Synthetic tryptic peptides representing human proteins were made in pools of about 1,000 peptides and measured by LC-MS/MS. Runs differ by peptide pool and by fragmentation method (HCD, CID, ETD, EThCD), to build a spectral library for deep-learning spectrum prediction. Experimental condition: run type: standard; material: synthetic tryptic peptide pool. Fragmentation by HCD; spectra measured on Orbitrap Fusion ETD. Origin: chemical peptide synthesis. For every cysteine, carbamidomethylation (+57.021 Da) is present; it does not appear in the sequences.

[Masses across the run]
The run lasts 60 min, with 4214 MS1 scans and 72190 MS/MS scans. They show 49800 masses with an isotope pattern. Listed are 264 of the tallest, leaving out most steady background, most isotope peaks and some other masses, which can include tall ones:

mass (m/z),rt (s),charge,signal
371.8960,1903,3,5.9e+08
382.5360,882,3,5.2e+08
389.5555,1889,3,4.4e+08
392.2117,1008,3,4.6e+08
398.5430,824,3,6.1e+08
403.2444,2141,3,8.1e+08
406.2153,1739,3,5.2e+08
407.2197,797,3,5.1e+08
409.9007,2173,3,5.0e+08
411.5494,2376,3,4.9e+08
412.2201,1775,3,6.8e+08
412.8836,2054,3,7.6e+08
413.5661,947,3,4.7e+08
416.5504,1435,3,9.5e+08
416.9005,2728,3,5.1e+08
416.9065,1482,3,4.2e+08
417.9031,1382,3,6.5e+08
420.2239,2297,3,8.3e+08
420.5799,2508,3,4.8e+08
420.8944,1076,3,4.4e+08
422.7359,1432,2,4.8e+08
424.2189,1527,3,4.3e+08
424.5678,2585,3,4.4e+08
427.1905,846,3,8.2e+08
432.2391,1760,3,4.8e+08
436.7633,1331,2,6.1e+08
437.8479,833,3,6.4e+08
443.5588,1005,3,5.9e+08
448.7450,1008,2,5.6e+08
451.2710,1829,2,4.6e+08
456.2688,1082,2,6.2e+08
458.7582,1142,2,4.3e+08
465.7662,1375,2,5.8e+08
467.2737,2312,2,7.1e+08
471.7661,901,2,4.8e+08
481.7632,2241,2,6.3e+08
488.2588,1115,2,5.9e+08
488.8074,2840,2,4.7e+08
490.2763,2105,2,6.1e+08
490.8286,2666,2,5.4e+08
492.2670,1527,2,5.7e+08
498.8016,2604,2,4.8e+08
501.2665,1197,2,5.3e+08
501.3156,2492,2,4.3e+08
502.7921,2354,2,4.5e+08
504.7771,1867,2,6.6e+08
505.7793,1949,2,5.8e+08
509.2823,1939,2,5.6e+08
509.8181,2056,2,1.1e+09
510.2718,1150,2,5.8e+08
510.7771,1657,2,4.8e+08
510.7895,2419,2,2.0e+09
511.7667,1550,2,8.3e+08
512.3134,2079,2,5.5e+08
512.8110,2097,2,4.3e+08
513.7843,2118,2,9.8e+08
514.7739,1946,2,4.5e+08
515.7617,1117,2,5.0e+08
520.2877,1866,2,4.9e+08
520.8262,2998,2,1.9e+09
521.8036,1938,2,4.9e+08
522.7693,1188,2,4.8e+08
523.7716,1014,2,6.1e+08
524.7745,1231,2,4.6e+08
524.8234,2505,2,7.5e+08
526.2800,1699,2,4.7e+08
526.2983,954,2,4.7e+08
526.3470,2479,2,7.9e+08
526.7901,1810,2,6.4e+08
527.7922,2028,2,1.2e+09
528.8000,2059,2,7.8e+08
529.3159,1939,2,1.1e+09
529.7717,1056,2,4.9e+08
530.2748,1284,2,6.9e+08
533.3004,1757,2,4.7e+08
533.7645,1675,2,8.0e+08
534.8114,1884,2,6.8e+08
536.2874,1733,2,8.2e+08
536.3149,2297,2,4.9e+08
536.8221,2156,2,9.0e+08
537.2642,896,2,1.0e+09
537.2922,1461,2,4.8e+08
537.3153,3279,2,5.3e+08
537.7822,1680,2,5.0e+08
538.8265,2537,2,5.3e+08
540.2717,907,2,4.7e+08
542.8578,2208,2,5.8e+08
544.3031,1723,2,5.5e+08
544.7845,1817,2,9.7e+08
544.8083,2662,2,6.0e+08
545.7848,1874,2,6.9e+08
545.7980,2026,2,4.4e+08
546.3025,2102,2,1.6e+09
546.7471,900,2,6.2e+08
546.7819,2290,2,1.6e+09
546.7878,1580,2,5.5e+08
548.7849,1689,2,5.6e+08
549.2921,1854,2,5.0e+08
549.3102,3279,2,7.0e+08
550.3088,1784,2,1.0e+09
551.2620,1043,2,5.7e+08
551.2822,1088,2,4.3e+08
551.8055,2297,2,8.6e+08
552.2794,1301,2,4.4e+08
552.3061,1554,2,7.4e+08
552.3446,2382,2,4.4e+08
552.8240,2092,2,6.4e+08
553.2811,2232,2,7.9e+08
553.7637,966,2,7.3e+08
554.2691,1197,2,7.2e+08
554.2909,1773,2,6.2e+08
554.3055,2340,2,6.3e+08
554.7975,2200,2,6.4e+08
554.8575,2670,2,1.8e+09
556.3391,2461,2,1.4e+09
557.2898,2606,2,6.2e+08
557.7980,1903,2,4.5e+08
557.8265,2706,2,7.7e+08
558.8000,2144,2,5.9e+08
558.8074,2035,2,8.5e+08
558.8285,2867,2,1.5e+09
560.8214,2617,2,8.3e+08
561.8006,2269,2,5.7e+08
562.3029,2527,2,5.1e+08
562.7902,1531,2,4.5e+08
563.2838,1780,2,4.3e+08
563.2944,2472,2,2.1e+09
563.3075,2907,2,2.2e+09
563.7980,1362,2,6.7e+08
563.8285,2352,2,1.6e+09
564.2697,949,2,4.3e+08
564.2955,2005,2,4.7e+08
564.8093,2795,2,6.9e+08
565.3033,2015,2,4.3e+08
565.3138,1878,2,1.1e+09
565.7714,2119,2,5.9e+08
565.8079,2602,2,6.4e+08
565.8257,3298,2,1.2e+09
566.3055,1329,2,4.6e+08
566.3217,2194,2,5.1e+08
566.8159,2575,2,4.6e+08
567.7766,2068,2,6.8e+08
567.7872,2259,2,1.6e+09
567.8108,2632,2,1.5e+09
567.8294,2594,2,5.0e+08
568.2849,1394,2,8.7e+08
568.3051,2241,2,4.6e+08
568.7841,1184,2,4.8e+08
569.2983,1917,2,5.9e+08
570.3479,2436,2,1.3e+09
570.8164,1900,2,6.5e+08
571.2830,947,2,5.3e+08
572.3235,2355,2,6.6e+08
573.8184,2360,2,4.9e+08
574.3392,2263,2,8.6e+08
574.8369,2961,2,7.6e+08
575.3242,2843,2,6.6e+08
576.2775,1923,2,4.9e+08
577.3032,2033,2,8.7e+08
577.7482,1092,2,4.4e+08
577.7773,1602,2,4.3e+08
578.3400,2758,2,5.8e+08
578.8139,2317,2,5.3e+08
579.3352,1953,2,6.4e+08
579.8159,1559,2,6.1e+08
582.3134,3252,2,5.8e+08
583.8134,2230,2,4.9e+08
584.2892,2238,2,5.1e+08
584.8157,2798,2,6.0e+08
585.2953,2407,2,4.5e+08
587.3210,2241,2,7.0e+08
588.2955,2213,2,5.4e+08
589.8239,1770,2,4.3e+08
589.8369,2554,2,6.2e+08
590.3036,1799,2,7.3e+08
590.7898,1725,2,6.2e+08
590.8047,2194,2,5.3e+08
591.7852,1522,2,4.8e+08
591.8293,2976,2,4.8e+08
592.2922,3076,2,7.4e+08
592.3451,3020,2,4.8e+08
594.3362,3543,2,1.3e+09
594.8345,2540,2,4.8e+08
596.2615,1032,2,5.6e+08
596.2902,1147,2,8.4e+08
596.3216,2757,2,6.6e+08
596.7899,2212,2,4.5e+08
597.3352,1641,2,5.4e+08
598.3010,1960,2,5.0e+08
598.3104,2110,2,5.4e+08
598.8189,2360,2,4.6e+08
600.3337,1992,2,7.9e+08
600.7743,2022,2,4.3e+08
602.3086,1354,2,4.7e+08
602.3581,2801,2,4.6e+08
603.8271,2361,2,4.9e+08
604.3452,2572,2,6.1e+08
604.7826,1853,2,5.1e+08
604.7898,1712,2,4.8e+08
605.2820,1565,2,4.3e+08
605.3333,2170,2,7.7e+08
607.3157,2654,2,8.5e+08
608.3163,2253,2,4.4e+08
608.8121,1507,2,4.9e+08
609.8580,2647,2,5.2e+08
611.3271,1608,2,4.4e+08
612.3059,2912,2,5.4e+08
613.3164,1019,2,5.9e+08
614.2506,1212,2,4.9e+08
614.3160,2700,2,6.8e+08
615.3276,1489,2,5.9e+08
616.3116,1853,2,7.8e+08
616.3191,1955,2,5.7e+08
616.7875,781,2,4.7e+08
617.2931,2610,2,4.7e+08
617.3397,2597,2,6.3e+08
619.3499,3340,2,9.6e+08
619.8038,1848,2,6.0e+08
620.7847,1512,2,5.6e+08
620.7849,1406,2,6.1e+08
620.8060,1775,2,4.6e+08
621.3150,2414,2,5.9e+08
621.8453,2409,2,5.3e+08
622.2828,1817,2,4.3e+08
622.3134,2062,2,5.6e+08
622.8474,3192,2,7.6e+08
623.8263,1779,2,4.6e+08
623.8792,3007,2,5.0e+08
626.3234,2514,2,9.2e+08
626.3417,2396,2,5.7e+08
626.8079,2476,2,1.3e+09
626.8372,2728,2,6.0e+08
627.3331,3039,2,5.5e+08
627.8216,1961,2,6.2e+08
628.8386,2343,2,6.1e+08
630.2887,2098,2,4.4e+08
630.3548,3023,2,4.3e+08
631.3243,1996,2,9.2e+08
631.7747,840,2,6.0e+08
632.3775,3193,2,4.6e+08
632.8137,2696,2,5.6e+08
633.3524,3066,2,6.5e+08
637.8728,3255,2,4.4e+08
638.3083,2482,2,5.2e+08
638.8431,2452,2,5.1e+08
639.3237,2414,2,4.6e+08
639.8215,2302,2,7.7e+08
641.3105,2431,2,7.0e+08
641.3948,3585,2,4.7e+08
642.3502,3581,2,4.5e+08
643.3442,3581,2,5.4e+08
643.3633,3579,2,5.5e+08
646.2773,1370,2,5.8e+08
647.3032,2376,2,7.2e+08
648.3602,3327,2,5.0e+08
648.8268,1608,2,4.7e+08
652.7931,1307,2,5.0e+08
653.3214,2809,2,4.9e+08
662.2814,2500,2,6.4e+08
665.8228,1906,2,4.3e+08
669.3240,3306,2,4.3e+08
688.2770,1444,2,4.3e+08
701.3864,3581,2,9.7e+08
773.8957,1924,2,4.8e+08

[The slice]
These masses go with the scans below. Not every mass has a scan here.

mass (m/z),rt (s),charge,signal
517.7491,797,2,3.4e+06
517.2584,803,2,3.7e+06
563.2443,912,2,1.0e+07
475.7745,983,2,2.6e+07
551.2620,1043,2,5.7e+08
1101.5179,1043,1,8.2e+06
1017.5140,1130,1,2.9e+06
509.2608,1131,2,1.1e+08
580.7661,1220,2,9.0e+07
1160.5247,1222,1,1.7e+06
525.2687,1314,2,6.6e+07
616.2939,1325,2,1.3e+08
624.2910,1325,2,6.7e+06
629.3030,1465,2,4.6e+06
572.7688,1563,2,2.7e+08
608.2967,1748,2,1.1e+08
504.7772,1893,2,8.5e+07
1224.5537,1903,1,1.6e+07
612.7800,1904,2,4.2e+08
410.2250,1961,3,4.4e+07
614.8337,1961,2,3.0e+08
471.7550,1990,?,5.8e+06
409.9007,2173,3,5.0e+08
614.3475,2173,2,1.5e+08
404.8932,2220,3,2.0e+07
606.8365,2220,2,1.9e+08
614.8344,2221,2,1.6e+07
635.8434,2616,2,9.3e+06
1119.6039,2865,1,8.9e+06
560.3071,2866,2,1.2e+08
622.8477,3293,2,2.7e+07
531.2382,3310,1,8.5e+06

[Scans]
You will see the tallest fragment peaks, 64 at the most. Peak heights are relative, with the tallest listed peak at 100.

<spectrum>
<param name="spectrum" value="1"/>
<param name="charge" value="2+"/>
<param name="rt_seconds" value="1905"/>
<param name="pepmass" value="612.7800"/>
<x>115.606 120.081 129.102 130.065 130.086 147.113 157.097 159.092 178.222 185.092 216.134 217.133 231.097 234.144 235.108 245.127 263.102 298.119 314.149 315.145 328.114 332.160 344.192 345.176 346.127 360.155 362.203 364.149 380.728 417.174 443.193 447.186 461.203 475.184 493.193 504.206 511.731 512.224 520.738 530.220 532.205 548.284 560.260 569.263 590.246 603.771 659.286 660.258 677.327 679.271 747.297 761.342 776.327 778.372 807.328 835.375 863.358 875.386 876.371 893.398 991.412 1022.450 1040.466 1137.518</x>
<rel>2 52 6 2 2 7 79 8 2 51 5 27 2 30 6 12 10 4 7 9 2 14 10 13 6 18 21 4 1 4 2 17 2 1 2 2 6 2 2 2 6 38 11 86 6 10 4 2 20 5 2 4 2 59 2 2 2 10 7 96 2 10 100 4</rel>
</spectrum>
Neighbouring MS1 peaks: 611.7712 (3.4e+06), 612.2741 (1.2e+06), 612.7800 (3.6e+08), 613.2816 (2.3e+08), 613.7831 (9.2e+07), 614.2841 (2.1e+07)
Rank 1: SPFDTEWQSK (0.99)
Explained peaks: 1040.466 = y8 | 893.398 = y7 | 569.263 = y9++ | 157.097 = a2 | 778.372 = y6 | 120.081 = immonium F | 185.092 = b2 | 548.284 = y4 | 234.144 = y2 | 217.133 = int(PF-CO) | 362.203 = y3 | 677.327 = y5 | 360.155 = int(PFD) | 447.186 = b4 | 332.160 = b3 | 345.176 = y3-NH3 | 245.127 = int(PF) | 560.260 = y9-H2O++ | 263.102 = int(FD) | 875.386 = y7-H2O | 344.192 = y3-H2O | 603.771 = parent-H2O++ | 1022.450 = y8-H2O | 315.145 = int(WQ) | 159.092 = immonium W | 314.149 = b3-H2O | 147.113 = y1 | 876.371 = y7-NH3 | 511.731 = y8-H2O++ | 129.102 = y1-H2O | 346.127 = int(DTE) | 590.246 = int(PFDTE) | 532.205 = int(DTEW) | 235.108 = int(FD-CO) | 216.134 = y2-H2O | 1137.518 = y9 | 364.149 = int(FDT) | 417.174 = int(TEW) | 761.342 = y6-NH3 | 328.114 = int(DTE-H2O) | 461.203 = int(PFDT) | 493.193 = int(FDTE) | 130.086 = y1-NH3 | 520.738 = y8++ | 530.220 = b5-H2O | 231.097 = int(TE) | 991.412 = b8 | 776.327 = int(PFDTEW) | 863.358 = b7 | 512.224 = y8-NH3++

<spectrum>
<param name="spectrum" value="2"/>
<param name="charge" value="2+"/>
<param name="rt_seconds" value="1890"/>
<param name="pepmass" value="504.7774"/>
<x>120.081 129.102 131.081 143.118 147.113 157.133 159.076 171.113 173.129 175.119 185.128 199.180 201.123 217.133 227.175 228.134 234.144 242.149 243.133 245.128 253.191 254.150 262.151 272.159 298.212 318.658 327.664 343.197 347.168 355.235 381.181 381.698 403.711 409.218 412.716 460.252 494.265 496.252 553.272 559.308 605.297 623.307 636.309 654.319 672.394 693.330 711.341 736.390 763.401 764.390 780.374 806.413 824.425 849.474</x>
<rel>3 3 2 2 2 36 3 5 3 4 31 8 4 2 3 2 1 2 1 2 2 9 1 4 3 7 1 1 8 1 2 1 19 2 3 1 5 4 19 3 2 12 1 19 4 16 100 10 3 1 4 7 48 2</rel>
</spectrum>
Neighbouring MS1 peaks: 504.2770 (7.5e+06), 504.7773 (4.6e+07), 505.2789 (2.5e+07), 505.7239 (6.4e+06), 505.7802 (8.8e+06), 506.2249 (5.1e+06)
Rank 1: ALIGTGSFSR (0.99)
Explained peaks: 711.341 = y7 | 824.425 = y8 | 157.133 = a2 | 185.128 = b2 | 403.711 = y8-H2O++ | 654.319 = y6 | 553.272 = y5 | 693.330 = y7-H2O | 254.150 = int(IGT-H2O) | 199.180 = int(LI-CO) | 347.168 = y7-H2O++ | 806.413 = y8-H2O | 318.658 = y6-H2O++ | 171.113 = int(IG) | 496.252 = y4 | 175.119 = y1 | 272.159 = int(IGT) | 298.212 = b3 | 159.076 = int(GT) | 120.081 = immonium F | 227.175 = int(LI) | 412.716 = y8++ | 131.081 = int(GT-CO) | 409.218 = y3 | 143.118 = int(IG-CO) | 262.151 = y2 | 327.664 = y6++ | 636.309 = y6-H2O | 460.252 = y9-H2O++ | 355.235 = b4

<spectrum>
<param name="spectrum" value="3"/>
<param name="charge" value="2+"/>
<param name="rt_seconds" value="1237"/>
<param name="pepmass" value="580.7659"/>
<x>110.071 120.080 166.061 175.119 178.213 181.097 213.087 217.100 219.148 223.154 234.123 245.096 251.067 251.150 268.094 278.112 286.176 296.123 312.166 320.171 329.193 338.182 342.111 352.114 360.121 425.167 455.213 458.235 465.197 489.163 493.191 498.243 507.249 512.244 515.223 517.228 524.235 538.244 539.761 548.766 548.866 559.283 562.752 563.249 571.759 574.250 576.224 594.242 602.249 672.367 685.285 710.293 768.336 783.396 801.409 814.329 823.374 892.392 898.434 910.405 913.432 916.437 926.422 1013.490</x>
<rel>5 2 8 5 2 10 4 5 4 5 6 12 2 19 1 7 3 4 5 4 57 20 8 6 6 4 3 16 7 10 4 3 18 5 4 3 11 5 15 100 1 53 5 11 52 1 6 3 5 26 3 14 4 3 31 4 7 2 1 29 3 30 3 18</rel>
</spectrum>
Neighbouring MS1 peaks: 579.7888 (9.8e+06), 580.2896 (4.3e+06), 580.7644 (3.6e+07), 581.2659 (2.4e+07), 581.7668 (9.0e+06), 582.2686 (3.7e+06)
Rank 1: M[Oxidation]PDELTEPGR (0.99)
Explained peaks: 548.766 = parent-CH4SO++ | 329.193 = y3 | 559.283 = y5 | 571.759 = parent-H2O++ | 801.409 = y7 | 916.437 = y8 | 672.367 = y6 | 1013.490 = y9 | 507.249 = y9++ | 458.235 = y4 | 245.096 = b2 | 181.097 = b2-CH4SO | 489.163 = b4 | 342.111 = b3-H2O | 360.121 = b3 | 312.166 = y3-NH3 | 175.119 = y1 | 217.100 = a2 | 602.249 = b5 | 538.244 = b5-CH4SO | 768.336 = b7-CH4SO | 213.087 = int(PD) | 425.167 = b4-CH4SO | 296.123 = b3-CH4SO | 814.329 = b7-H2O | 498.243 = y9-H2O++ | 783.396 = y7-H2O | 685.285 = b6-H2O | 455.213 = int(PDEL) | 898.434 = y8-H2O | 574.250 = a5

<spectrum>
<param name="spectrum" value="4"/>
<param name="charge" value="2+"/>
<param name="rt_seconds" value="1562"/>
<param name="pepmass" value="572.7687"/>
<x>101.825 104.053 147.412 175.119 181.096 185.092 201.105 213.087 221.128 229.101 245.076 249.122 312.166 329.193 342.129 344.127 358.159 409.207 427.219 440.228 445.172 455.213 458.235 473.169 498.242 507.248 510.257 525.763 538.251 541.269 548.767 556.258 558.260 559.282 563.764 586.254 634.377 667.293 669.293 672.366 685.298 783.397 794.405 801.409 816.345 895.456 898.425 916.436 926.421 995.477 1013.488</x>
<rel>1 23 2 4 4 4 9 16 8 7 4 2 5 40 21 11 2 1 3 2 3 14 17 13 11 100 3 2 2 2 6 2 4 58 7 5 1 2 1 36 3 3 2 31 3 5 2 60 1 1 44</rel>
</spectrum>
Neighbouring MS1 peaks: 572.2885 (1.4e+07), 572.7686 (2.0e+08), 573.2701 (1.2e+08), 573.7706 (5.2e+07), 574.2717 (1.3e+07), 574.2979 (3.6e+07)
Against scan 3, the neutral mass is about 15.99 Da lighter. Shared peaks include scan 3's y3, y4, y5, y6, y7, y8, y9 and y9++. Moved by the same mass: scan 3's b2 to 229.101, b3 to 344.127, b4 to 473.169, b5 to 586.254.
Rank 1: MPDELTEPGR (0.99)
Explained peaks: 507.248 = y9++ | 916.436 = y8 | 559.282 = y5 | 1013.488 = y9 | 329.193 = y3 | 672.366 = y6 | 801.409 = y7 | 104.053 = immonium M | 342.129 = int(PDE) | 458.235 = y4 | 213.087 = int(PD) | 455.213 = int(PDEL) | 473.169 = b4 | 498.242 = y9-H2O++ | 344.127 = b3 | 201.105 = a2 | 229.101 = b2 | 563.764 = parent-H2O++ | 312.166 = y3-NH3 | 586.254 = b5 | 558.260 = a5 | 185.092 = int(PD-CO) | 245.076 = int(DE) | 175.119 = y1 | 445.172 = a4 | 783.397 = y7-H2O | 685.298 = int(PDELTE) | 816.345 = b7 | 556.258 = int(PDELT) | 541.269 = y5-H2O | 440.228 = y4-H2O | 898.425 = y8-H2O | 358.159 = int(DEL) | 669.293 = b6-H2O | 995.477 = y9-H2O

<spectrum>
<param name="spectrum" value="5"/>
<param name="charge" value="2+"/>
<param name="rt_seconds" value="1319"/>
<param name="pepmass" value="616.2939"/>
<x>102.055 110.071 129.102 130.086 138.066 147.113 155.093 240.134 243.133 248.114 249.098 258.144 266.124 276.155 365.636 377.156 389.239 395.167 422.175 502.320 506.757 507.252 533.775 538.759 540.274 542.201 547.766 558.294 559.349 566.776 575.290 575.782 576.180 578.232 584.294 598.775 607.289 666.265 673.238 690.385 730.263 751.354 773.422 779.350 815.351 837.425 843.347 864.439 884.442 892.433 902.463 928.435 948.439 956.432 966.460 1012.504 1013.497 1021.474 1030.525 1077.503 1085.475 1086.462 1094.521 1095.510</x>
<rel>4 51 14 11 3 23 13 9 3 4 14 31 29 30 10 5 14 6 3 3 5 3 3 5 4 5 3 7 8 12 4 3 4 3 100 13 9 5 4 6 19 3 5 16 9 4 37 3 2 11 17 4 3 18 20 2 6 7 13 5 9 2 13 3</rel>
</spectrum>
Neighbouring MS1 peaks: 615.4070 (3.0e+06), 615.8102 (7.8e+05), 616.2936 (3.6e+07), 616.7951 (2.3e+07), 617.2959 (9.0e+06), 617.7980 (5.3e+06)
Rank 1: HQEM[Oxidation]MGLIEK (0.98)
Explained peaks: 584.294 = parent-CH4SO++ | 110.071 = immonium H | 843.347 = b7 | 258.144 = y2-H2O | 276.155 = y2 | 266.124 = b2 | 147.113 = y1 | 966.460 = y8 | 730.263 = b6 | 956.432 = b8 | 902.463 = y8-CH4SO | 779.350 = b7-CH4SO | 129.102 = y1-H2O | 249.098 = b2-NH3 | 389.239 = y3 | 1094.521 = y9 | 1030.525 = y9-CH4SO | 892.433 = b8-CH4SO | 130.086 = y1-NH3 | 365.636 = b6++ | 607.289 = parent-H2O++ | 1085.475 = b9 | 815.351 = a7 | 559.349 = y5 | 1021.474 = b9-CH4SO | 690.385 = y6 | 395.167 = b3 | 538.759 = y9-H2O++ | 377.156 = b3-H2O | 666.265 = b6-CH4SO | 542.201 = b4 | 773.422 = y7-CH4SO | 1077.503 = y9-NH3 | 248.114 = b2-H2O | 928.435 = a8 | 102.055 = immonium E | 837.425 = y7 | 673.238 = b5 | 243.133 = int(IE) | 1095.510 = y9 isotope | 547.766 = y9++ | 422.175 = b7++ | 502.320 = y4 | 1086.462 = b9 isotope

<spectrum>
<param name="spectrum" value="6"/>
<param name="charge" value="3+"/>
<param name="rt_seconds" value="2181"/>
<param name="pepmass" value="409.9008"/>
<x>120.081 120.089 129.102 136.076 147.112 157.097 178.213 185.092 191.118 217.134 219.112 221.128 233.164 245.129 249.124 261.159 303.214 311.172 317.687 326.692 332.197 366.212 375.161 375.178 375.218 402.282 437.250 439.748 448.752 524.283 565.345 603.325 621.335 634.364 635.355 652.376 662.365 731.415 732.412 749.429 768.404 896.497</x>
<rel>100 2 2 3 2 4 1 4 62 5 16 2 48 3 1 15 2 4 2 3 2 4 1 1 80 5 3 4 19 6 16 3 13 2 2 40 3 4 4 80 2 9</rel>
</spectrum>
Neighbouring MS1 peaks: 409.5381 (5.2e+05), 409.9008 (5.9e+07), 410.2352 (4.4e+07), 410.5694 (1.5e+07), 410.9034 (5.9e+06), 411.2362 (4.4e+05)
Rank 1: AFIFPSYVRK (0.99)
Explained peaks: 120.081 = immonium F | 375.218 = y6++ | 749.429 = y6 | 191.118 = a2 | 233.164 = int(FI-CO) | 652.376 = y5 | 448.752 = y7++ | 565.345 = y4 | 219.112 = b2 | 261.159 = int(FI) | 896.497 = y7 | 402.282 = y3 | 217.134 = int(FP-CO) | 185.092 = int(PS) | 157.097 = int(PS-CO) | 731.415 = y6-H2O | 366.212 = y6-H2O++ | 439.748 = y7-H2O++ | 136.076 = immonium Y | 245.129 = int(FP) | 326.692 = y5++ | 603.325 = int(PSYVR) | 634.364 = y5-H2O | 129.102 = y1-H2O | 147.112 = y1 | 635.355 = y5-NH3 | 332.197 = b3 | 317.687 = y5-H2O++ | 303.214 = y2

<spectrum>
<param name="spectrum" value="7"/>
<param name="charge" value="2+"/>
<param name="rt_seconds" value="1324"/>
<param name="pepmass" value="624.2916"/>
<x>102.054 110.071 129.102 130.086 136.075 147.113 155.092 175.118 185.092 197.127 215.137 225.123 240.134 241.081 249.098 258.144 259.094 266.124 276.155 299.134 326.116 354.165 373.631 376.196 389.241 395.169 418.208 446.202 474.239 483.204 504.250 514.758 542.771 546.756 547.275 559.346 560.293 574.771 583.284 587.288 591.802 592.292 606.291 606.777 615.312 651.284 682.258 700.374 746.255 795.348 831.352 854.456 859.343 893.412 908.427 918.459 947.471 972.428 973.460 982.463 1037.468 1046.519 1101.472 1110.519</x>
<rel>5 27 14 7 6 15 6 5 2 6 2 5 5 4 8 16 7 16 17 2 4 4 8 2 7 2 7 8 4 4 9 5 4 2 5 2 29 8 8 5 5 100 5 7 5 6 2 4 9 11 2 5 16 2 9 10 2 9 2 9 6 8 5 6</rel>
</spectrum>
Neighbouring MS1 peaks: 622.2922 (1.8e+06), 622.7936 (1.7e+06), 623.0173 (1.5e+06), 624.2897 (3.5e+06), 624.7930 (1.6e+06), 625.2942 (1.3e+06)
Relative to scan 5, the neutral mass is about 16.00 Da heavier. Recurring here: scan 5's b2, b3, y1, y2, y3 and y5. Shifted by that mass, divided by the ion's charge: that scan's b6 to 746.255, b6++ to 373.631, b7 to 859.343, b8 to 972.428, b9 to 1101.472.
Rank 1: HQEM[Oxidation]M[Oxidation]GLIEK (0.99)
Explained peaks: 592.292 = parent-CH4SO++ | 110.071 = immonium H | 276.155 = y2 | 859.343 = b7 | 258.144 = y2-H2O | 266.124 = b2 | 147.113 = y1 | 129.102 = y1-H2O | 795.348 = b7-CH4SO | 918.459 = y8-CH4SO | 982.463 = y8 | 972.428 = b8 | 746.255 = b6 | 908.427 = b8-CH4SO | 373.631 = b6++ | 249.098 = b2-NH3 | 1046.519 = y9-CH4SO | 130.086 = y1-NH3 | 389.241 = y3 | 418.208 = y7-H2O++ | 1037.468 = b9-CH4SO | 1110.519 = y9 | 102.054 = immonium E | 1101.472 = b9 | 546.756 = y9-H2O++ | 682.258 = b6-CH4SO | 559.346 = y5 | 831.352 = a7 | 395.169 = b3

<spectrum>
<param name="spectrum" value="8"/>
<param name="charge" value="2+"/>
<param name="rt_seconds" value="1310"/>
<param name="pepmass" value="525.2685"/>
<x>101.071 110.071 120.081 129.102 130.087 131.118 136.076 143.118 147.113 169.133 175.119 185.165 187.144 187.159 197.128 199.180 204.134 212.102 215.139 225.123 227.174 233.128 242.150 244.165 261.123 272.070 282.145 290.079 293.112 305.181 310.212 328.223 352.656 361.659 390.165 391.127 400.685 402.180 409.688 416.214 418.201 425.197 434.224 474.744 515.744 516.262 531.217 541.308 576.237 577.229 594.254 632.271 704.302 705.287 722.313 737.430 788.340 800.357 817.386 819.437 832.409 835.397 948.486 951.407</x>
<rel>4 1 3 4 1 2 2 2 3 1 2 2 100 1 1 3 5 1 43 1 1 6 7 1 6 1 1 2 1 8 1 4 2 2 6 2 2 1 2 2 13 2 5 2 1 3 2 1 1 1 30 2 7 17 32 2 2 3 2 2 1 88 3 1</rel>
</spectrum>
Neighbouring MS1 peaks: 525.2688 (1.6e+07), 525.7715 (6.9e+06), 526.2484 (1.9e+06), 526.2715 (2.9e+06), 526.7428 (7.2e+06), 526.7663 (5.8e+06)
Rank 1: TLLQCETGK (0.99)
Explained peaks: 187.144 = a2 | 835.397 = y7 | 215.139 = b2 | 722.313 = y6 | 594.254 = y5 | 705.287 = y6-NH3 | 418.201 = y7++ | 305.181 = y3 | 704.302 = y6-H2O | 242.150 = int(LQ) | 204.134 = y2 | 434.224 = y4 | 101.071 = immonium Q | 328.223 = b3 | 129.102 = y1-H2O | 147.113 = y1 | 199.180 = int(LL-CO) | 948.486 = y8 | 516.262 = parent-H2O++ | 409.688 = y7-NH3++ | 361.659 = y6++ | 817.386 = y7-H2O | 474.744 = y8++ | 290.079 = int(CE) | 416.214 = y4-H2O | 352.656 = y6-H2O++ | 391.127 = int(CET) | 531.217 = int(LQCE) | 227.174 = int(LL) | 130.087 = y1-NH3 | 310.212 = b3-H2O | 402.180 = int(LQC) | 197.128 = b2-H2O | 577.229 = y5-NH3 | 272.070 = int(CE-H2O)

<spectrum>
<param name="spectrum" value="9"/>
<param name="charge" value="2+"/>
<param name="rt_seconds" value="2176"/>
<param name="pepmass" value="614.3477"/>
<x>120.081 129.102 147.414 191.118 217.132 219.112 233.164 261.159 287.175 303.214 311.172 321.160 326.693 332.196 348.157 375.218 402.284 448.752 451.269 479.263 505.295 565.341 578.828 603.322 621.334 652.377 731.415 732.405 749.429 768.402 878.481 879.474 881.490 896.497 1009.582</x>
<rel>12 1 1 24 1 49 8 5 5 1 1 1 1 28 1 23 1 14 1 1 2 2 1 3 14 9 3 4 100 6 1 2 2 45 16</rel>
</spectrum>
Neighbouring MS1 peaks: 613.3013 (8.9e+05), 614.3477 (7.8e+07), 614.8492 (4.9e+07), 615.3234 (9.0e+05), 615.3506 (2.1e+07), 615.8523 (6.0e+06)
The same neutral mass as scan 6, at another charge and at about the same time. Recurring here: that scan's y3, y4, y5, y5++, y6, y6++, y7 and y7++.
Rank 1: AFIFPSYVRK (0.99)
Explained peaks: 749.429 = y6 | 219.112 = b2 | 896.497 = y7 | 332.196 = b3 | 191.118 = a2 | 375.218 = y6++ | 1009.582 = y8 | 448.752 = y7++ | 120.081 = immonium F | 652.377 = y5 | 233.164 = int(FI-CO) | 261.159 = int(FI) | 732.405 = y6-NH3 | 603.322 = int(PSYVR) | 731.415 = y6-H2O | 505.295 = y8++ | 565.341 = y4 | 879.474 = y7-NH3 | 451.269 = a4 | 303.214 = y2 | 129.102 = y1-H2O | 878.481 = y7-H2O | 479.263 = b4 | 402.284 = y3 | 348.157 = int(PSY) | 578.828 = y9++ | 326.693 = y5++

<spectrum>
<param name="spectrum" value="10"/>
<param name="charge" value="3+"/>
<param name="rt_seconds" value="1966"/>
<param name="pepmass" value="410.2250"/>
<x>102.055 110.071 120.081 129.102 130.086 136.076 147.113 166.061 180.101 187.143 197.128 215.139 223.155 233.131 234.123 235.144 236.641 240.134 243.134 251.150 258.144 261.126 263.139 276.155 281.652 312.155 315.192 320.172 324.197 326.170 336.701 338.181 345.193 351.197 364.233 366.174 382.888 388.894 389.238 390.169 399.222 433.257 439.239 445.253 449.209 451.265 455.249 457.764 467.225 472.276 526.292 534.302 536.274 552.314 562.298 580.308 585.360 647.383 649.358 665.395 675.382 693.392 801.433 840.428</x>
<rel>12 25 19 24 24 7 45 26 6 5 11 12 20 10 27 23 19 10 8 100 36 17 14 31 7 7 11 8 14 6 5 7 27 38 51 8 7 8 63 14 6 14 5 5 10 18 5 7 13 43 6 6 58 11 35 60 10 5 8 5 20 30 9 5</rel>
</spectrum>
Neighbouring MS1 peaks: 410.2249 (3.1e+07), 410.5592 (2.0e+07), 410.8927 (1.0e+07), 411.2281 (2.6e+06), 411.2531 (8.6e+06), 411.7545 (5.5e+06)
Rank 1: IHLSELM[Oxidation]LEK (0.99)
Explained peaks: 251.150 = b2 | 389.238 = y3 | 580.308 = b5 | 536.274 = y4 | 364.233 = b3 | 147.113 = y1 | 472.276 = y4-CH4SO | 258.144 = y2-H2O | 562.298 = b5-H2O | 276.155 = y2 | 693.392 = b6 | 110.071 = immonium H | 129.102 = y1-H2O | 130.086 = y1-NH3 | 675.382 = b6-H2O | 223.155 = a2 | 451.265 = b4 | 261.126 = int(LM[Oxidation]) | 390.169 = int(ELM[Oxidation]) | 433.257 = b4-H2O | 467.225 = int(HLSE) | 102.055 = immonium E | 215.139 = int(EL-CO) | 552.314 = a5 | 585.360 = y5-CH4SO | 233.131 = int(LM[Oxidation]-CO) | 801.433 = y7-CH4SO | 649.358 = y5 | 243.134 = int(EL) | 320.172 = int(HLS-H2O) | 388.894 = parent-CH4SO+++ | 281.652 = b5-H2O++ | 338.181 = int(HLS) | 665.395 = a6 | 840.428 = b7

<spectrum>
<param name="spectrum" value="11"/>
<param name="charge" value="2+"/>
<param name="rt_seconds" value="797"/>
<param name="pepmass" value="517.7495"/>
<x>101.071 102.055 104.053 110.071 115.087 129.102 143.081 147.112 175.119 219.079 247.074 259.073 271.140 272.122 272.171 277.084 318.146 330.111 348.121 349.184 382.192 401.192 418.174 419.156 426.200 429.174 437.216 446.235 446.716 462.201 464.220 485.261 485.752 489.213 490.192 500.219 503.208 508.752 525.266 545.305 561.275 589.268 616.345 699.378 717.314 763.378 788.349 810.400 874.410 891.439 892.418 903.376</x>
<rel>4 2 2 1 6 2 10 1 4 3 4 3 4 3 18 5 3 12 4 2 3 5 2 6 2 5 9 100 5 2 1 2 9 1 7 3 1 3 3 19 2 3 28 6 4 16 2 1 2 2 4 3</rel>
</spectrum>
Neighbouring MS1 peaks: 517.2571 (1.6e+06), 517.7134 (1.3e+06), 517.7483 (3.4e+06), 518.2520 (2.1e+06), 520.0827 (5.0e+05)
Rank 1: AAQ[Deamidated]M[Oxidation]AVPSSR (0.99)
Explained peaks: 446.235 = y4 | 616.345 = y6 | 545.305 = y5 | 763.378 = y7 | 143.081 = b2 | 485.752 = parent-CH4SO++ | 490.192 = b5 | 699.378 = y7-CH4SO | 419.156 = b4 | 115.087 = a2 | 446.716 = y8++ | 277.084 = int(Q[Deamidated]M[Oxidation]) | 348.121 = int(AQ[Deamidated]M[Oxidation]) | 892.418 = y8 | 175.119 = y1 | 272.122 = b3 | 589.268 = b6 | 508.752 = parent-H2O++ | 318.146 = int(M[Oxidation]AV) | 525.266 = b6-CH4SO | 382.192 = y7++ | 219.079 = int(M[Oxidation]A) | 426.200 = b5-CH4SO | 104.053 = immonium M | 874.410 = y8-H2O | 561.275 = a6 | 462.201 = a5 | 349.184 = y3

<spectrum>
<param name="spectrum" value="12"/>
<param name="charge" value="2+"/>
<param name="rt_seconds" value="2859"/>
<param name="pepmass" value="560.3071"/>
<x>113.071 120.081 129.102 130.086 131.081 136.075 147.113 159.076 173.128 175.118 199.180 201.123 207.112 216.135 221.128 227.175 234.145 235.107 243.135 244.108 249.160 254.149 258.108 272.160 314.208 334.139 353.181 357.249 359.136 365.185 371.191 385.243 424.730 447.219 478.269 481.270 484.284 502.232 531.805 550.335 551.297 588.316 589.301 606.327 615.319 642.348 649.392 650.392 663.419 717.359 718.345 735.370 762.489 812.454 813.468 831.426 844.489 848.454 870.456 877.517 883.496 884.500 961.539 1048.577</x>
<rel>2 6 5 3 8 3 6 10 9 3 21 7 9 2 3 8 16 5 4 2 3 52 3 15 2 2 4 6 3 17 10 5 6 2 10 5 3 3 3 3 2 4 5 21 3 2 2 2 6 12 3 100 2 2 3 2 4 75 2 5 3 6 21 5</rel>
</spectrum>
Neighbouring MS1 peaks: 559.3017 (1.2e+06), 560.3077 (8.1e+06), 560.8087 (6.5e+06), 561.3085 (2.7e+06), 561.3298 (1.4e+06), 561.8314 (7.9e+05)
Rank 1: ASLIEQLMSK (0.99)
Explained peaks: 735.370 = y6 | 848.454 = y7 | 254.149 = b3-H2O | 199.180 = int(LI-CO) | 961.539 = y8 | 606.327 = y5 | 365.185 = y3 | 234.145 = y2 | 272.160 = b3 | 717.359 = y6-H2O | 478.269 = y4 | 159.076 = b2 | 371.191 = int(IEQ) | 173.128 = int(SL-CO) | 227.175 = int(LI) | 131.081 = a2 | 201.123 = int(SL) | 357.249 = a4 | 424.730 = y7++ | 147.113 = y1 | 589.301 = y5-NH3 | 481.270 = y8++ | 129.102 = y1-H2O | 385.243 = b4 | 1048.577 = y9 | 353.181 = int(IEQ-H2O) | 243.135 = int(IE) | 588.316 = y5-H2O | 718.345 = y6-NH3 | 484.284 = int(LIEQ) | 502.232 = int(EQLM) | 258.108 = int(EQ) | 130.086 = y1-NH3 | 642.348 = b6 | 551.297 = parent-H2O++ | 216.135 = y2-H2O | 831.426 = y7-NH3 | 314.208 = int(SLI)

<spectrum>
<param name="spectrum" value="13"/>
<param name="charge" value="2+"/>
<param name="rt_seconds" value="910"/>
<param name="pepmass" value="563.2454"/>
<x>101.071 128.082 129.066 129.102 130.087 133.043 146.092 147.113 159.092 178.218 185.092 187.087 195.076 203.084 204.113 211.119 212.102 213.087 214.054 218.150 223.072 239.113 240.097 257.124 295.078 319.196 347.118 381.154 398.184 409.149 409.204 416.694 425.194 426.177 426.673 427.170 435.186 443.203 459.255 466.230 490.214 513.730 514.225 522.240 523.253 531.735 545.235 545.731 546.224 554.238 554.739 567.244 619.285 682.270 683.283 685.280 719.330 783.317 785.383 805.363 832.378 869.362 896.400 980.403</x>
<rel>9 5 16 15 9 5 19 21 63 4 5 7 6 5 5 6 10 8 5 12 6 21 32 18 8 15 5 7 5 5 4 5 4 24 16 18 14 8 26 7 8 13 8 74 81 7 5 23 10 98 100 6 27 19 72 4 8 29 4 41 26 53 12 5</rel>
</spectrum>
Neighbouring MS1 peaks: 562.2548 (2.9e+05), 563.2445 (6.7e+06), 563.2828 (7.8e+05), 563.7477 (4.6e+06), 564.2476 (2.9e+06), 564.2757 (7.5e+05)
Rank 1: QQWCGM[Oxidation]TAK (0.99)
Explained peaks: 554.739 = parent-H2O++ isotope | 554.238 = parent-H2O++ | 523.253 = y5 | 683.283 = y6 | 159.092 = immonium W | 869.362 = y7 | 805.363 = y7-CH4SO | 240.097 = b2-NH3 | 619.285 = y6-CH4SO | 459.255 = y5-CH4SO | 426.177 = b3-NH3 | 147.113 = y1 | 239.113 = b2-H2O | 257.124 = b2 | 426.673 = y7-NH3++ | 129.102 = y1-H2O | 319.196 = y3 | 435.186 = y7++ | 218.150 = y2 | 101.071 = a1 | 130.087 = y1-NH3 | 443.203 = b3 | 490.214 = y8-H2O++ | 466.230 = y4 | 133.043 = immonium C(cam) | 980.403 = y8-NH3 | 347.118 = int(WC) | 425.194 = b3-H2O

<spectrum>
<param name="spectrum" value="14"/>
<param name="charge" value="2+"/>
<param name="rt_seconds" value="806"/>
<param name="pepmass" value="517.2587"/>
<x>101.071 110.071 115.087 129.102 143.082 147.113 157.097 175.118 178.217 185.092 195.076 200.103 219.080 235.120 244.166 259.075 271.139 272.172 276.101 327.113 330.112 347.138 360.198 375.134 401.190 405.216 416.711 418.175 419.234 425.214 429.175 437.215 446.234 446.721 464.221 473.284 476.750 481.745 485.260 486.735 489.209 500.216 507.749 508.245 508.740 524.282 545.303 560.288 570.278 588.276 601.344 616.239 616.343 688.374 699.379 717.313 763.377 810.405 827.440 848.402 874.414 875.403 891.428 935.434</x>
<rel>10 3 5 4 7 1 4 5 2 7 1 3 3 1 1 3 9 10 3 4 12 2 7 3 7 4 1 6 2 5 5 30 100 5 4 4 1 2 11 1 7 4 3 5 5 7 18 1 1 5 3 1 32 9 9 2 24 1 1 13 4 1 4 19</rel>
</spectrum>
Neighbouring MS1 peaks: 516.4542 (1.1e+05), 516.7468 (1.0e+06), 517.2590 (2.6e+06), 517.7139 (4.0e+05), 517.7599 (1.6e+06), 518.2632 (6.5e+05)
Relative to scan 11, this peptide measures about 0.98 Da lighter. Recurring here: scan 11's b2, y1, y4, y5, y6 and y7. Shifted by that mass: that scan's b3 to 271.139, b4 to 418.175, b5 to 489.209, b6 to 588.276, y8 to 891.428.
Rank 1: AAQM[Oxidation]AVPSSR (0.99)
Explained peaks: 446.234 = y4 | 616.343 = y6 | 437.215 = y8-H2O++ | 763.377 = y7 | 545.303 = y5 | 485.260 = parent-CH4SO++ | 101.071 = immonium Q | 271.139 = b3 | 699.379 = y7-CH4SO | 185.092 = int(PS) | 524.282 = b6-CH4SO | 489.209 = b5 | 143.082 = b2 | 418.175 = b4 | 175.118 = y1 | 508.740 = parent-NH3++ | 588.276 = b6 | 425.214 = b5-CH4SO | 115.087 = a2 | 508.245 = parent-H2O++ | 874.414 = y8-NH3 | 157.097 = int(PS-CO) | 891.428 = y8 | 219.080 = int(M[Oxidation]A) | 200.103 = int(AQ) | 276.101 = int(QM[Oxidation]) | 481.745 = y9++ | 347.138 = int(AQM[Oxidation]) | 560.288 = a6 | 570.278 = b6-H2O | 875.403 = y8-NH3 isotope | 827.440 = y8-CH4SO

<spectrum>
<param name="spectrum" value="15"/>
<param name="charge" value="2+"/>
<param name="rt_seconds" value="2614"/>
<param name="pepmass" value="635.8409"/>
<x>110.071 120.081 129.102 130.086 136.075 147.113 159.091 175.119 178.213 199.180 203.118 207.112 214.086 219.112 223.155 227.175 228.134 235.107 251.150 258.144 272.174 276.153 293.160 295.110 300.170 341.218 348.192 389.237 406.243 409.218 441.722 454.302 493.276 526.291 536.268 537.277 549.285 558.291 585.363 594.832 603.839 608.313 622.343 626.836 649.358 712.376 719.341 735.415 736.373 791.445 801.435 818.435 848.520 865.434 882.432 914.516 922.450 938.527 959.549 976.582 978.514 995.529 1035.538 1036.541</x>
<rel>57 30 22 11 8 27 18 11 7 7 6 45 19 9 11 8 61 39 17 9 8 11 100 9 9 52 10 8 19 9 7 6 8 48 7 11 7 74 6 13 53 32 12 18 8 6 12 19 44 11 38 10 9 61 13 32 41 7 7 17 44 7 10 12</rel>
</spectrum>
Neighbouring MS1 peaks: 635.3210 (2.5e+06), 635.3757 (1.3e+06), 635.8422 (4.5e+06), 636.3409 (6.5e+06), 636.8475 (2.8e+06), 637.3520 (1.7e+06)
Compared with scan 10, this peptide measures about 42.01 Da heavier. Shared peaks include that scan's y1, y2, y3, y4 and y5. Shifted by that mass: scan 10's b2 to 293.160, b3 to 406.243, b4 to 493.276, b7 to 882.432.
Rank 1: [Acetyl]-IHLSELM[Oxidation]LEK (0.85)
Explained peaks: 293.160 = b2 | 558.291 = y9++ | 865.434 = y7 | 110.071 = immonium H | 603.839 = parent-CH4SO++ | 526.291 = y9-CH4SO++ | 978.514 = y8 | 801.435 = y7-CH4SO | 914.516 = y8-CH4SO | 147.113 = y1 | 129.102 = y1-H2O | 406.243 = b3 | 626.836 = parent-H2O++ | 882.432 = b7 | 130.086 = y1-NH3 | 276.153 = y2 | 818.435 = b7-CH4SO | 258.144 = y2-H2O | 389.237 = y3 | 493.276 = b4 | 649.358 = y5 | 441.722 = b7++ | 536.268 = y4 | 995.529 = b8 | 549.285 = y9-H2O++ | 585.363 = y5-CH4SO

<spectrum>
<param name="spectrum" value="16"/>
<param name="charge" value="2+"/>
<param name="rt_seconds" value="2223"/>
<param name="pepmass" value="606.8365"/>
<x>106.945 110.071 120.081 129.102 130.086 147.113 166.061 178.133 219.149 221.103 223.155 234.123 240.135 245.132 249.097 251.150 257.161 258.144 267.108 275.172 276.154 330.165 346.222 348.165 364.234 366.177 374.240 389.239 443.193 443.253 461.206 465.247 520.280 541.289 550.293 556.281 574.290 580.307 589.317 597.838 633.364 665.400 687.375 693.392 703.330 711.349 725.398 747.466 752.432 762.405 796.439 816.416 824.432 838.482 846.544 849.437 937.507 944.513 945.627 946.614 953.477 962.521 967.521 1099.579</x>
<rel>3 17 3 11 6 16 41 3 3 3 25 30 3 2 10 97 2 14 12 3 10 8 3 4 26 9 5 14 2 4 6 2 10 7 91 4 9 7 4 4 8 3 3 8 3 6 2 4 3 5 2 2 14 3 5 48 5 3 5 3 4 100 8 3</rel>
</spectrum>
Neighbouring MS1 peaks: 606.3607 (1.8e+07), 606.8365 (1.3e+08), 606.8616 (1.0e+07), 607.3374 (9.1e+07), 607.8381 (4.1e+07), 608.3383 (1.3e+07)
Against scan 10, this peptide measures about 15.99 Da lighter. Shared peaks include that scan's b2, b3, b5, b6, y1, y2 and y3. Shifted by that mass: scan 10's b7 to 824.432, y4 to 520.280, y5 to 633.364.
Rank 1: IHLSELMLEK (0.99)
Explained peaks: 962.521 = y8 | 251.150 = b2 | 550.293 = y9++ | 849.437 = y7 | 364.234 = b3 | 223.155 = a2 | 110.071 = immonium H | 147.113 = y1 | 389.239 = y3 | 258.144 = y2-H2O | 824.432 = b7 | 129.102 = y1-H2O | 276.154 = y2 | 520.280 = y4 | 633.364 = y5 | 693.392 = b6 | 330.165 = int(LSE) | 541.289 = y9-H2O++ | 580.307 = b5 | 461.206 = int(SELM) | 130.086 = y1-NH3 | 762.405 = y6 | 443.253 = int(LSEL) | 1099.579 = y9 | 944.513 = y8-H2O | 665.400 = a6 | 346.222 = b3-H2O | 796.439 = a7 | 245.132 = int(LM)
Likely also present: EHVVFLIVQK (2+), giving 267.108 = b2 | 275.172 = y2 | 366.177 = b3 | 374.240 = y3 | 465.247 = b4 | 725.398 = b6 | 747.466 = y6 | 838.482 = b7 | 846.544 = y7

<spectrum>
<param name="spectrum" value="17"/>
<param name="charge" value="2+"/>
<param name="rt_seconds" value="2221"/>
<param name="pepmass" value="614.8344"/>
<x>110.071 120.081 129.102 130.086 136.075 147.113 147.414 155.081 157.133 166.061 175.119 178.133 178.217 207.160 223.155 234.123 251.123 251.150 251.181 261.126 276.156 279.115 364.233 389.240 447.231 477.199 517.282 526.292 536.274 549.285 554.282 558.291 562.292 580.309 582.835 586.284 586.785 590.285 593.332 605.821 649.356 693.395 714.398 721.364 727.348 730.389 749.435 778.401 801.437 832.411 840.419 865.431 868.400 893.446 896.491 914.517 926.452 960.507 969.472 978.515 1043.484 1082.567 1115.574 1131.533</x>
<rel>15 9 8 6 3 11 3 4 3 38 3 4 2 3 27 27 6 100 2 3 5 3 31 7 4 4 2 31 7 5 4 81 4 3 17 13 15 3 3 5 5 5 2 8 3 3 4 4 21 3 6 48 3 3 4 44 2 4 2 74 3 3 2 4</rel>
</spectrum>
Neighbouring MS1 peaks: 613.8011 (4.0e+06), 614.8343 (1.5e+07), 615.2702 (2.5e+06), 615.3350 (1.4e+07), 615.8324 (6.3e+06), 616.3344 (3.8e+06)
Same neutral mass as scan 10, in a different charge state, but 4 min later. Recurring here: that scan's b5, b6, b7, y1, y2, y3, y4 and y5.
Rank 1: IHLSELM[Oxidation]LEK (0.99)
Explained peaks: 251.150 = b2 | 558.291 = y9++ | 978.515 = y8 | 865.431 = y7 | 914.517 = y8-CH4SO | 364.233 = b3 | 526.292 = y9-CH4SO++ | 223.155 = a2 | 801.437 = y7-CH4SO | 582.835 = parent-CH4SO++ | 110.071 = immonium H | 147.113 = y1 | 129.102 = y1-H2O | 389.240 = y3 | 536.274 = y4 | 840.419 = b7 | 130.086 = y1-NH3 | 549.285 = y9-H2O++ | 649.356 = y5 | 693.395 = b6 | 276.156 = y2 | 778.401 = y6 | 562.292 = b5-H2O | 960.507 = y8-H2O | 477.199 = int(SELM[Oxidation]) | 261.126 = int(LM[Oxidation]) | 580.309 = b5 | 714.398 = y6-CH4SO | 1115.574 = y9

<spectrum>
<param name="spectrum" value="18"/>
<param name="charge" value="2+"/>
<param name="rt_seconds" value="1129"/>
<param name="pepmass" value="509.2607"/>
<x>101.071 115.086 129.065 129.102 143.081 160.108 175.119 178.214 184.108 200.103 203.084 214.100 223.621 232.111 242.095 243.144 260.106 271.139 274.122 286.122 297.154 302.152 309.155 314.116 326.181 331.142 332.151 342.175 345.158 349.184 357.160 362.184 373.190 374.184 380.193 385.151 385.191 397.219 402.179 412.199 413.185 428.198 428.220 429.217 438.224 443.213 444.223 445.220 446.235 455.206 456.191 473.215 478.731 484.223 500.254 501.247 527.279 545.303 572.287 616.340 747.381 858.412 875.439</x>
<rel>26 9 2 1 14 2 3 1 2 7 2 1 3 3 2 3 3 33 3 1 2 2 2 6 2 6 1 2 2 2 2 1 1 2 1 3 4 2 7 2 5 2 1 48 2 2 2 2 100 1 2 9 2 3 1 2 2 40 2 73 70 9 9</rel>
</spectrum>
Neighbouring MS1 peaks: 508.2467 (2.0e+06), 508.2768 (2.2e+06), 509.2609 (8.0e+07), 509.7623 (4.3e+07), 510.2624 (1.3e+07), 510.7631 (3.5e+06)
Relative to scan 14, this peptide measures about 16.00 Da lighter. Recurring here: scan 14's b2, b3, y1, y4, y5 and y6. Moved by the same mass: scan 14's b4 to 402.179, b5 to 473.215, b6 to 572.287, y7 to 747.381, y8 to 875.439.
Rank 1: AAQMAVPSSR (0.99)
Explained peaks: 446.235 = y4 | 616.340 = y6 | 747.381 = y7 | 545.303 = y5 | 271.139 = b3 | 101.071 = immonium Q | 143.081 = b2 | 858.412 = y8-NH3 | 115.086 = a2 | 875.439 = y8 | 473.215 = b5 | 402.179 = b4 | 200.103 = int(AQ) | 331.142 = int(AQM) | 385.151 = b4-NH3 | 260.106 = int(QM) | 232.111 = int(QM-CO) | 175.119 = y1 | 243.144 = a3 | 203.084 = int(MA) | 572.287 = b6 | 349.184 = y3 | 374.184 = a4 | 445.220 = a5 | 438.224 = y8++ | 302.152 = int(MAV) | 456.191 = b5-NH3 | 428.220 = y4-H2O | 332.151 = int(AQM) isotope | 500.254 = parent-H2O++ | 455.206 = b5-H2O

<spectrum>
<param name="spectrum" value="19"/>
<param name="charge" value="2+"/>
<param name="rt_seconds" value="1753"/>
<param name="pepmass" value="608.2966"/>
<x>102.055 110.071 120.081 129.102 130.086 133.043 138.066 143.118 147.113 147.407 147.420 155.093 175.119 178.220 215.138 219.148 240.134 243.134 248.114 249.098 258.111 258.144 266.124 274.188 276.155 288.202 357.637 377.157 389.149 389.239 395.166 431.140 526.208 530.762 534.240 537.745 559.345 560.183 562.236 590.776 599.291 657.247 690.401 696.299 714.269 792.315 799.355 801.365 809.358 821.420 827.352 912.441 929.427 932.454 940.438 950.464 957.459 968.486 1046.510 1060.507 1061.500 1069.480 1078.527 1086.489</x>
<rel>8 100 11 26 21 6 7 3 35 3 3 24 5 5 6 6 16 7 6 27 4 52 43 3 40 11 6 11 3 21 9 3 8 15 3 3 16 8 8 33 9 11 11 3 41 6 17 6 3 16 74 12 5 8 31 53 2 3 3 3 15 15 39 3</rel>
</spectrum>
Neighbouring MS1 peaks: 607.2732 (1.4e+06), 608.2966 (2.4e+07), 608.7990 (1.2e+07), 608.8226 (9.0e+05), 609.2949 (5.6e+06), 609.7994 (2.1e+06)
Compared with scan 5, the neutral mass is about 15.99 Da lighter. The peaks in common include scan 5's b2, b3, y1, y2, y3 and y5. Moved by the same mass, divided by the ion's charge: that scan's b4 to 526.208, b5 to 657.247, b6 to 714.269, b6++ to 357.637, b7 to 827.352.
Rank 1: HQEMMGLIEK (0.99)
Explained peaks: 110.071 = immonium H | 827.352 = b7 | 950.464 = y8 | 258.144 = y2-H2O | 266.124 = b2 | 714.269 = b6 | 276.155 = y2 | 1078.527 = y9 | 147.113 = y1 | 940.438 = b8 | 249.098 = b2-NH3 | 129.102 = y1-H2O | 389.239 = y3 | 130.086 = y1-NH3 | 799.355 = a7 | 559.345 = y5 | 821.420 = y7 | 1069.480 = b9 | 1061.500 = y9-NH3 | 530.762 = y9-H2O++ | 912.441 = a8 | 377.157 = b3-H2O | 657.247 = b5 | 599.291 = parent-H2O++ | 395.166 = b3 | 526.208 = b4 | 102.055 = immonium E | 932.454 = y8-H2O | 243.134 = int(IE) | 248.114 = b2-H2O | 215.138 = int(IE-CO) | 357.637 = b6++ | 258.111 = int(QE) | 389.149 = int(QEM) | 1060.507 = y9-H2O

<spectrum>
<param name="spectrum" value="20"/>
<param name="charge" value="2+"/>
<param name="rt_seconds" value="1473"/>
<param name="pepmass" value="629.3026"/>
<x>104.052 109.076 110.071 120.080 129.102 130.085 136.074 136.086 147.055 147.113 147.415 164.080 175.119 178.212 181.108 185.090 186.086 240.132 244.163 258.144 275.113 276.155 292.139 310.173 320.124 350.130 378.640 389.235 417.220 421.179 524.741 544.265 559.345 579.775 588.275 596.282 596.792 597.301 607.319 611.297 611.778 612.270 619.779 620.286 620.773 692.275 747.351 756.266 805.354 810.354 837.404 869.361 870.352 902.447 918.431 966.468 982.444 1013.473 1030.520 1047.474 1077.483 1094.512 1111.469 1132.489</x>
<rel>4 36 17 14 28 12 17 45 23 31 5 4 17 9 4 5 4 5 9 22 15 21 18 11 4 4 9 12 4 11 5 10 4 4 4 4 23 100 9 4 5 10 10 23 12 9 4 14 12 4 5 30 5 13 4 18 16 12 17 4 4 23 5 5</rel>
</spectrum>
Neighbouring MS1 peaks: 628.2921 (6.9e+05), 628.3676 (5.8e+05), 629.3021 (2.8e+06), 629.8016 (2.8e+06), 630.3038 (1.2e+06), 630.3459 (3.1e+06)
Rank 1: [Delta:H(2)C(2)]-HQEM[Oxidation]MGLIEK (0.45) or [Delta:H(2)C(2)]-HQEMM[Oxidation]GLIEK (0.35)
These differ only in where the modification sits.
Explained peaks for the leading candidate: 597.301 = parent-CH4SO++ | 136.086 = a1 | 147.113 = y1 | 869.361 = b7 | 129.102 = y1-H2O | 1094.512 = y9 | 620.286 = parent-H2O++ | 258.144 = y2-H2O | 276.155 = y2 | 292.139 = b2 | 966.468 = y8 | 1030.520 = y9-CH4SO | 110.071 = immonium H | 982.444 = b8 | 275.113 = b2-NH3 | 756.266 = b6 | 902.447 = y8-CH4SO | 620.773 = parent-NH3++ | 389.235 = y3 | 130.085 = y1-NH3 | 805.354 = b7-CH4SO | 421.179 = b3 | 692.275 = b6-CH4SO | 378.640 = b6++ | 870.352 = b7 isotope | 837.404 = y7 | 1111.469 = b9 | 1077.483 = y9-NH3 | 164.080 = b1 | 104.052 = immonium M | 1047.474 = b9-CH4SO | 559.345 = y5 | 350.130 = b5++ | 918.431 = b8-CH4SO

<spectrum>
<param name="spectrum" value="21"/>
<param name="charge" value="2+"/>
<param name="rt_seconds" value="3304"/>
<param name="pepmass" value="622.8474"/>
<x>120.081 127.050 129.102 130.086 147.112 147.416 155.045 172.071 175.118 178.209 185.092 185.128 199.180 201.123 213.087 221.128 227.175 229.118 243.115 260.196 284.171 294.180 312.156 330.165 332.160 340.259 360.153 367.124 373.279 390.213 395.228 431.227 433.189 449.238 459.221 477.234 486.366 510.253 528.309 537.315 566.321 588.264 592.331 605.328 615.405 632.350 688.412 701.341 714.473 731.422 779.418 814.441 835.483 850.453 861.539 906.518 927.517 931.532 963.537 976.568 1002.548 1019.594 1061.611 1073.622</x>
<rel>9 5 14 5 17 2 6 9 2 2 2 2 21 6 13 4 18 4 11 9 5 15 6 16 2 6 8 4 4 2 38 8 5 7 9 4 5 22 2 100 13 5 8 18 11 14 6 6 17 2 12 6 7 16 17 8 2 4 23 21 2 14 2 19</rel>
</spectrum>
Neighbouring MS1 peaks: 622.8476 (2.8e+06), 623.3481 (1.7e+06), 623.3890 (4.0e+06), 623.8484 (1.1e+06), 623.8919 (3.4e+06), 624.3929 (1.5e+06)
Rank 1: GNPDFVELLLK (0.99)
Explained peaks: 537.315 = y9++ | 976.568 = y8 | 1073.622 = y9 | 861.539 = y7 | 147.112 = y1 | 714.473 = y6 | 129.102 = y1-H2O | 615.405 = y5 | 172.071 = b2 | 459.221 = int(PDFV) | 260.196 = y2 | 120.081 = immonium F | 360.153 = int(PDF) | 701.341 = int(PDFVEL) | 340.259 = int(LLL) | 155.045 = b2-NH3 | 130.086 = y1-NH3 | 588.264 = int(PDFVE) | 486.366 = y4 | 367.124 = b4-NH3 | 373.279 = y3 | 528.309 = y9-H2O++

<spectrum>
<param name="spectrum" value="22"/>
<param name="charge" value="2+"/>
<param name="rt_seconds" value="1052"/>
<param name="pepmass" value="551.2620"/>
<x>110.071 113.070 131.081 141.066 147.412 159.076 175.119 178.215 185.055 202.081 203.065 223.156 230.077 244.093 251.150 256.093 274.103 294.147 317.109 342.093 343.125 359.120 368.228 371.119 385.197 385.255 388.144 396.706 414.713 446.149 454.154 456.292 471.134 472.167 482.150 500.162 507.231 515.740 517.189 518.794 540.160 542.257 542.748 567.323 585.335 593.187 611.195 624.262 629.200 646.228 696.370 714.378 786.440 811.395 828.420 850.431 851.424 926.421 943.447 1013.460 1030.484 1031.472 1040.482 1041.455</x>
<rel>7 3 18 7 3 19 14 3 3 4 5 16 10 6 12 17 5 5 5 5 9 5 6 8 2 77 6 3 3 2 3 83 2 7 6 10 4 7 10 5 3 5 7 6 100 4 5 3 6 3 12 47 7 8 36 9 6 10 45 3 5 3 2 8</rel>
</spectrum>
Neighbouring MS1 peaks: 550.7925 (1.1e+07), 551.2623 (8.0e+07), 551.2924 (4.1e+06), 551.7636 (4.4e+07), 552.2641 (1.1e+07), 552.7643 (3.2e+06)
Rank 1: ASDNEEAPLR (0.99)
Explained peaks: 585.335 = y5 | 456.292 = y4 | 385.255 = y3 | 714.378 = y6 | 943.447 = y8 | 828.420 = y7 | 159.076 = b2 | 131.081 = a2 | 256.093 = b3-H2O | 175.119 = y1 | 696.370 = y6-H2O | 500.162 = b5-NH3 | 926.421 = y8-NH3 | 230.077 = int(DN) | 517.189 = b5 | 371.119 = b4-NH3 | 811.395 = y7-NH3 | 515.740 = y9++ | 542.748 = parent-NH3++ | 141.066 = b2-H2O | 629.200 = b6-NH3 | 368.228 = y3-NH3 | 244.093 = int(NE) | 567.323 = y5-H2O | 388.144 = b4 | 203.065 = int(SD) | 274.103 = b3 | 1030.484 = y9 | 317.109 = int(SDN) | 542.257 = parent-H2O++ | 359.120 = int(DNE) | 507.231 = y9-NH3++ | 202.081 = int(DN-CO) | 1013.460 = y9-NH3 | 1031.472 = y9 isotope | 414.713 = y7++ | 185.055 = int(SD-H2O) | 646.228 = b6 | 446.149 = int(SDNE)

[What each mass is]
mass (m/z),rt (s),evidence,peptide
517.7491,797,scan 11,AAQ[Deamidated]M[Oxidation]AVPSSR
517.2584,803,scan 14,AAQM[Oxidation]AVPSSR
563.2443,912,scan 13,QQWCGM[Oxidation]TAK
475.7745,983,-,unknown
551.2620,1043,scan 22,ASDNEEAPLR
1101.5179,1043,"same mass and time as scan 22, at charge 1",ASDNEEAPLR
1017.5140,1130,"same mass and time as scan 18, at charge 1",AAQMAVPSSR
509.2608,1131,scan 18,AAQMAVPSSR
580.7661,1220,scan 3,M[Oxidation]PDELTEPGR
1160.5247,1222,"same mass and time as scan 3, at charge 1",M[Oxidation]PDELTEPGR
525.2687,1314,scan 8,TLLQCETGK
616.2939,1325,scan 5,HQEM[Oxidation]MGLIEK
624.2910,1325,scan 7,HQEM[Oxidation]M[Oxidation]GLIEK
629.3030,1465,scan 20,[Delta:H(2)C(2)]-HQEM[Oxidation]MGLIEK (only a guess)
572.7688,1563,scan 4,MPDELTEPGR
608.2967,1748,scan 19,HQEMMGLIEK
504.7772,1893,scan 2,ALIGTGSFSR
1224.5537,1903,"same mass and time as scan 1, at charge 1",SPFDTEWQSK
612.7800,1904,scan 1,SPFDTEWQSK
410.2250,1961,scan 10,IHLSELM[Oxidation]LEK
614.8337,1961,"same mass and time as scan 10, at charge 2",IHLSELM[Oxidation]LEK
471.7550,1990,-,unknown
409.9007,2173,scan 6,AFIFPSYVRK
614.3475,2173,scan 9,AFIFPSYVRK
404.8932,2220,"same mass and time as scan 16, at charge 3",IHLSELMLEK
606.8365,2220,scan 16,IHLSELMLEK
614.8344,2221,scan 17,IHLSELM[Oxidation]LEK
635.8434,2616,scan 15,[Acetyl]-IHLSELM[Oxidation]LEK
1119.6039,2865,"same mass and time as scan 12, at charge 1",ASLIEQLMSK
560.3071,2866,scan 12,ASLIEQLMSK
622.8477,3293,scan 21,GNPDFVELLLK
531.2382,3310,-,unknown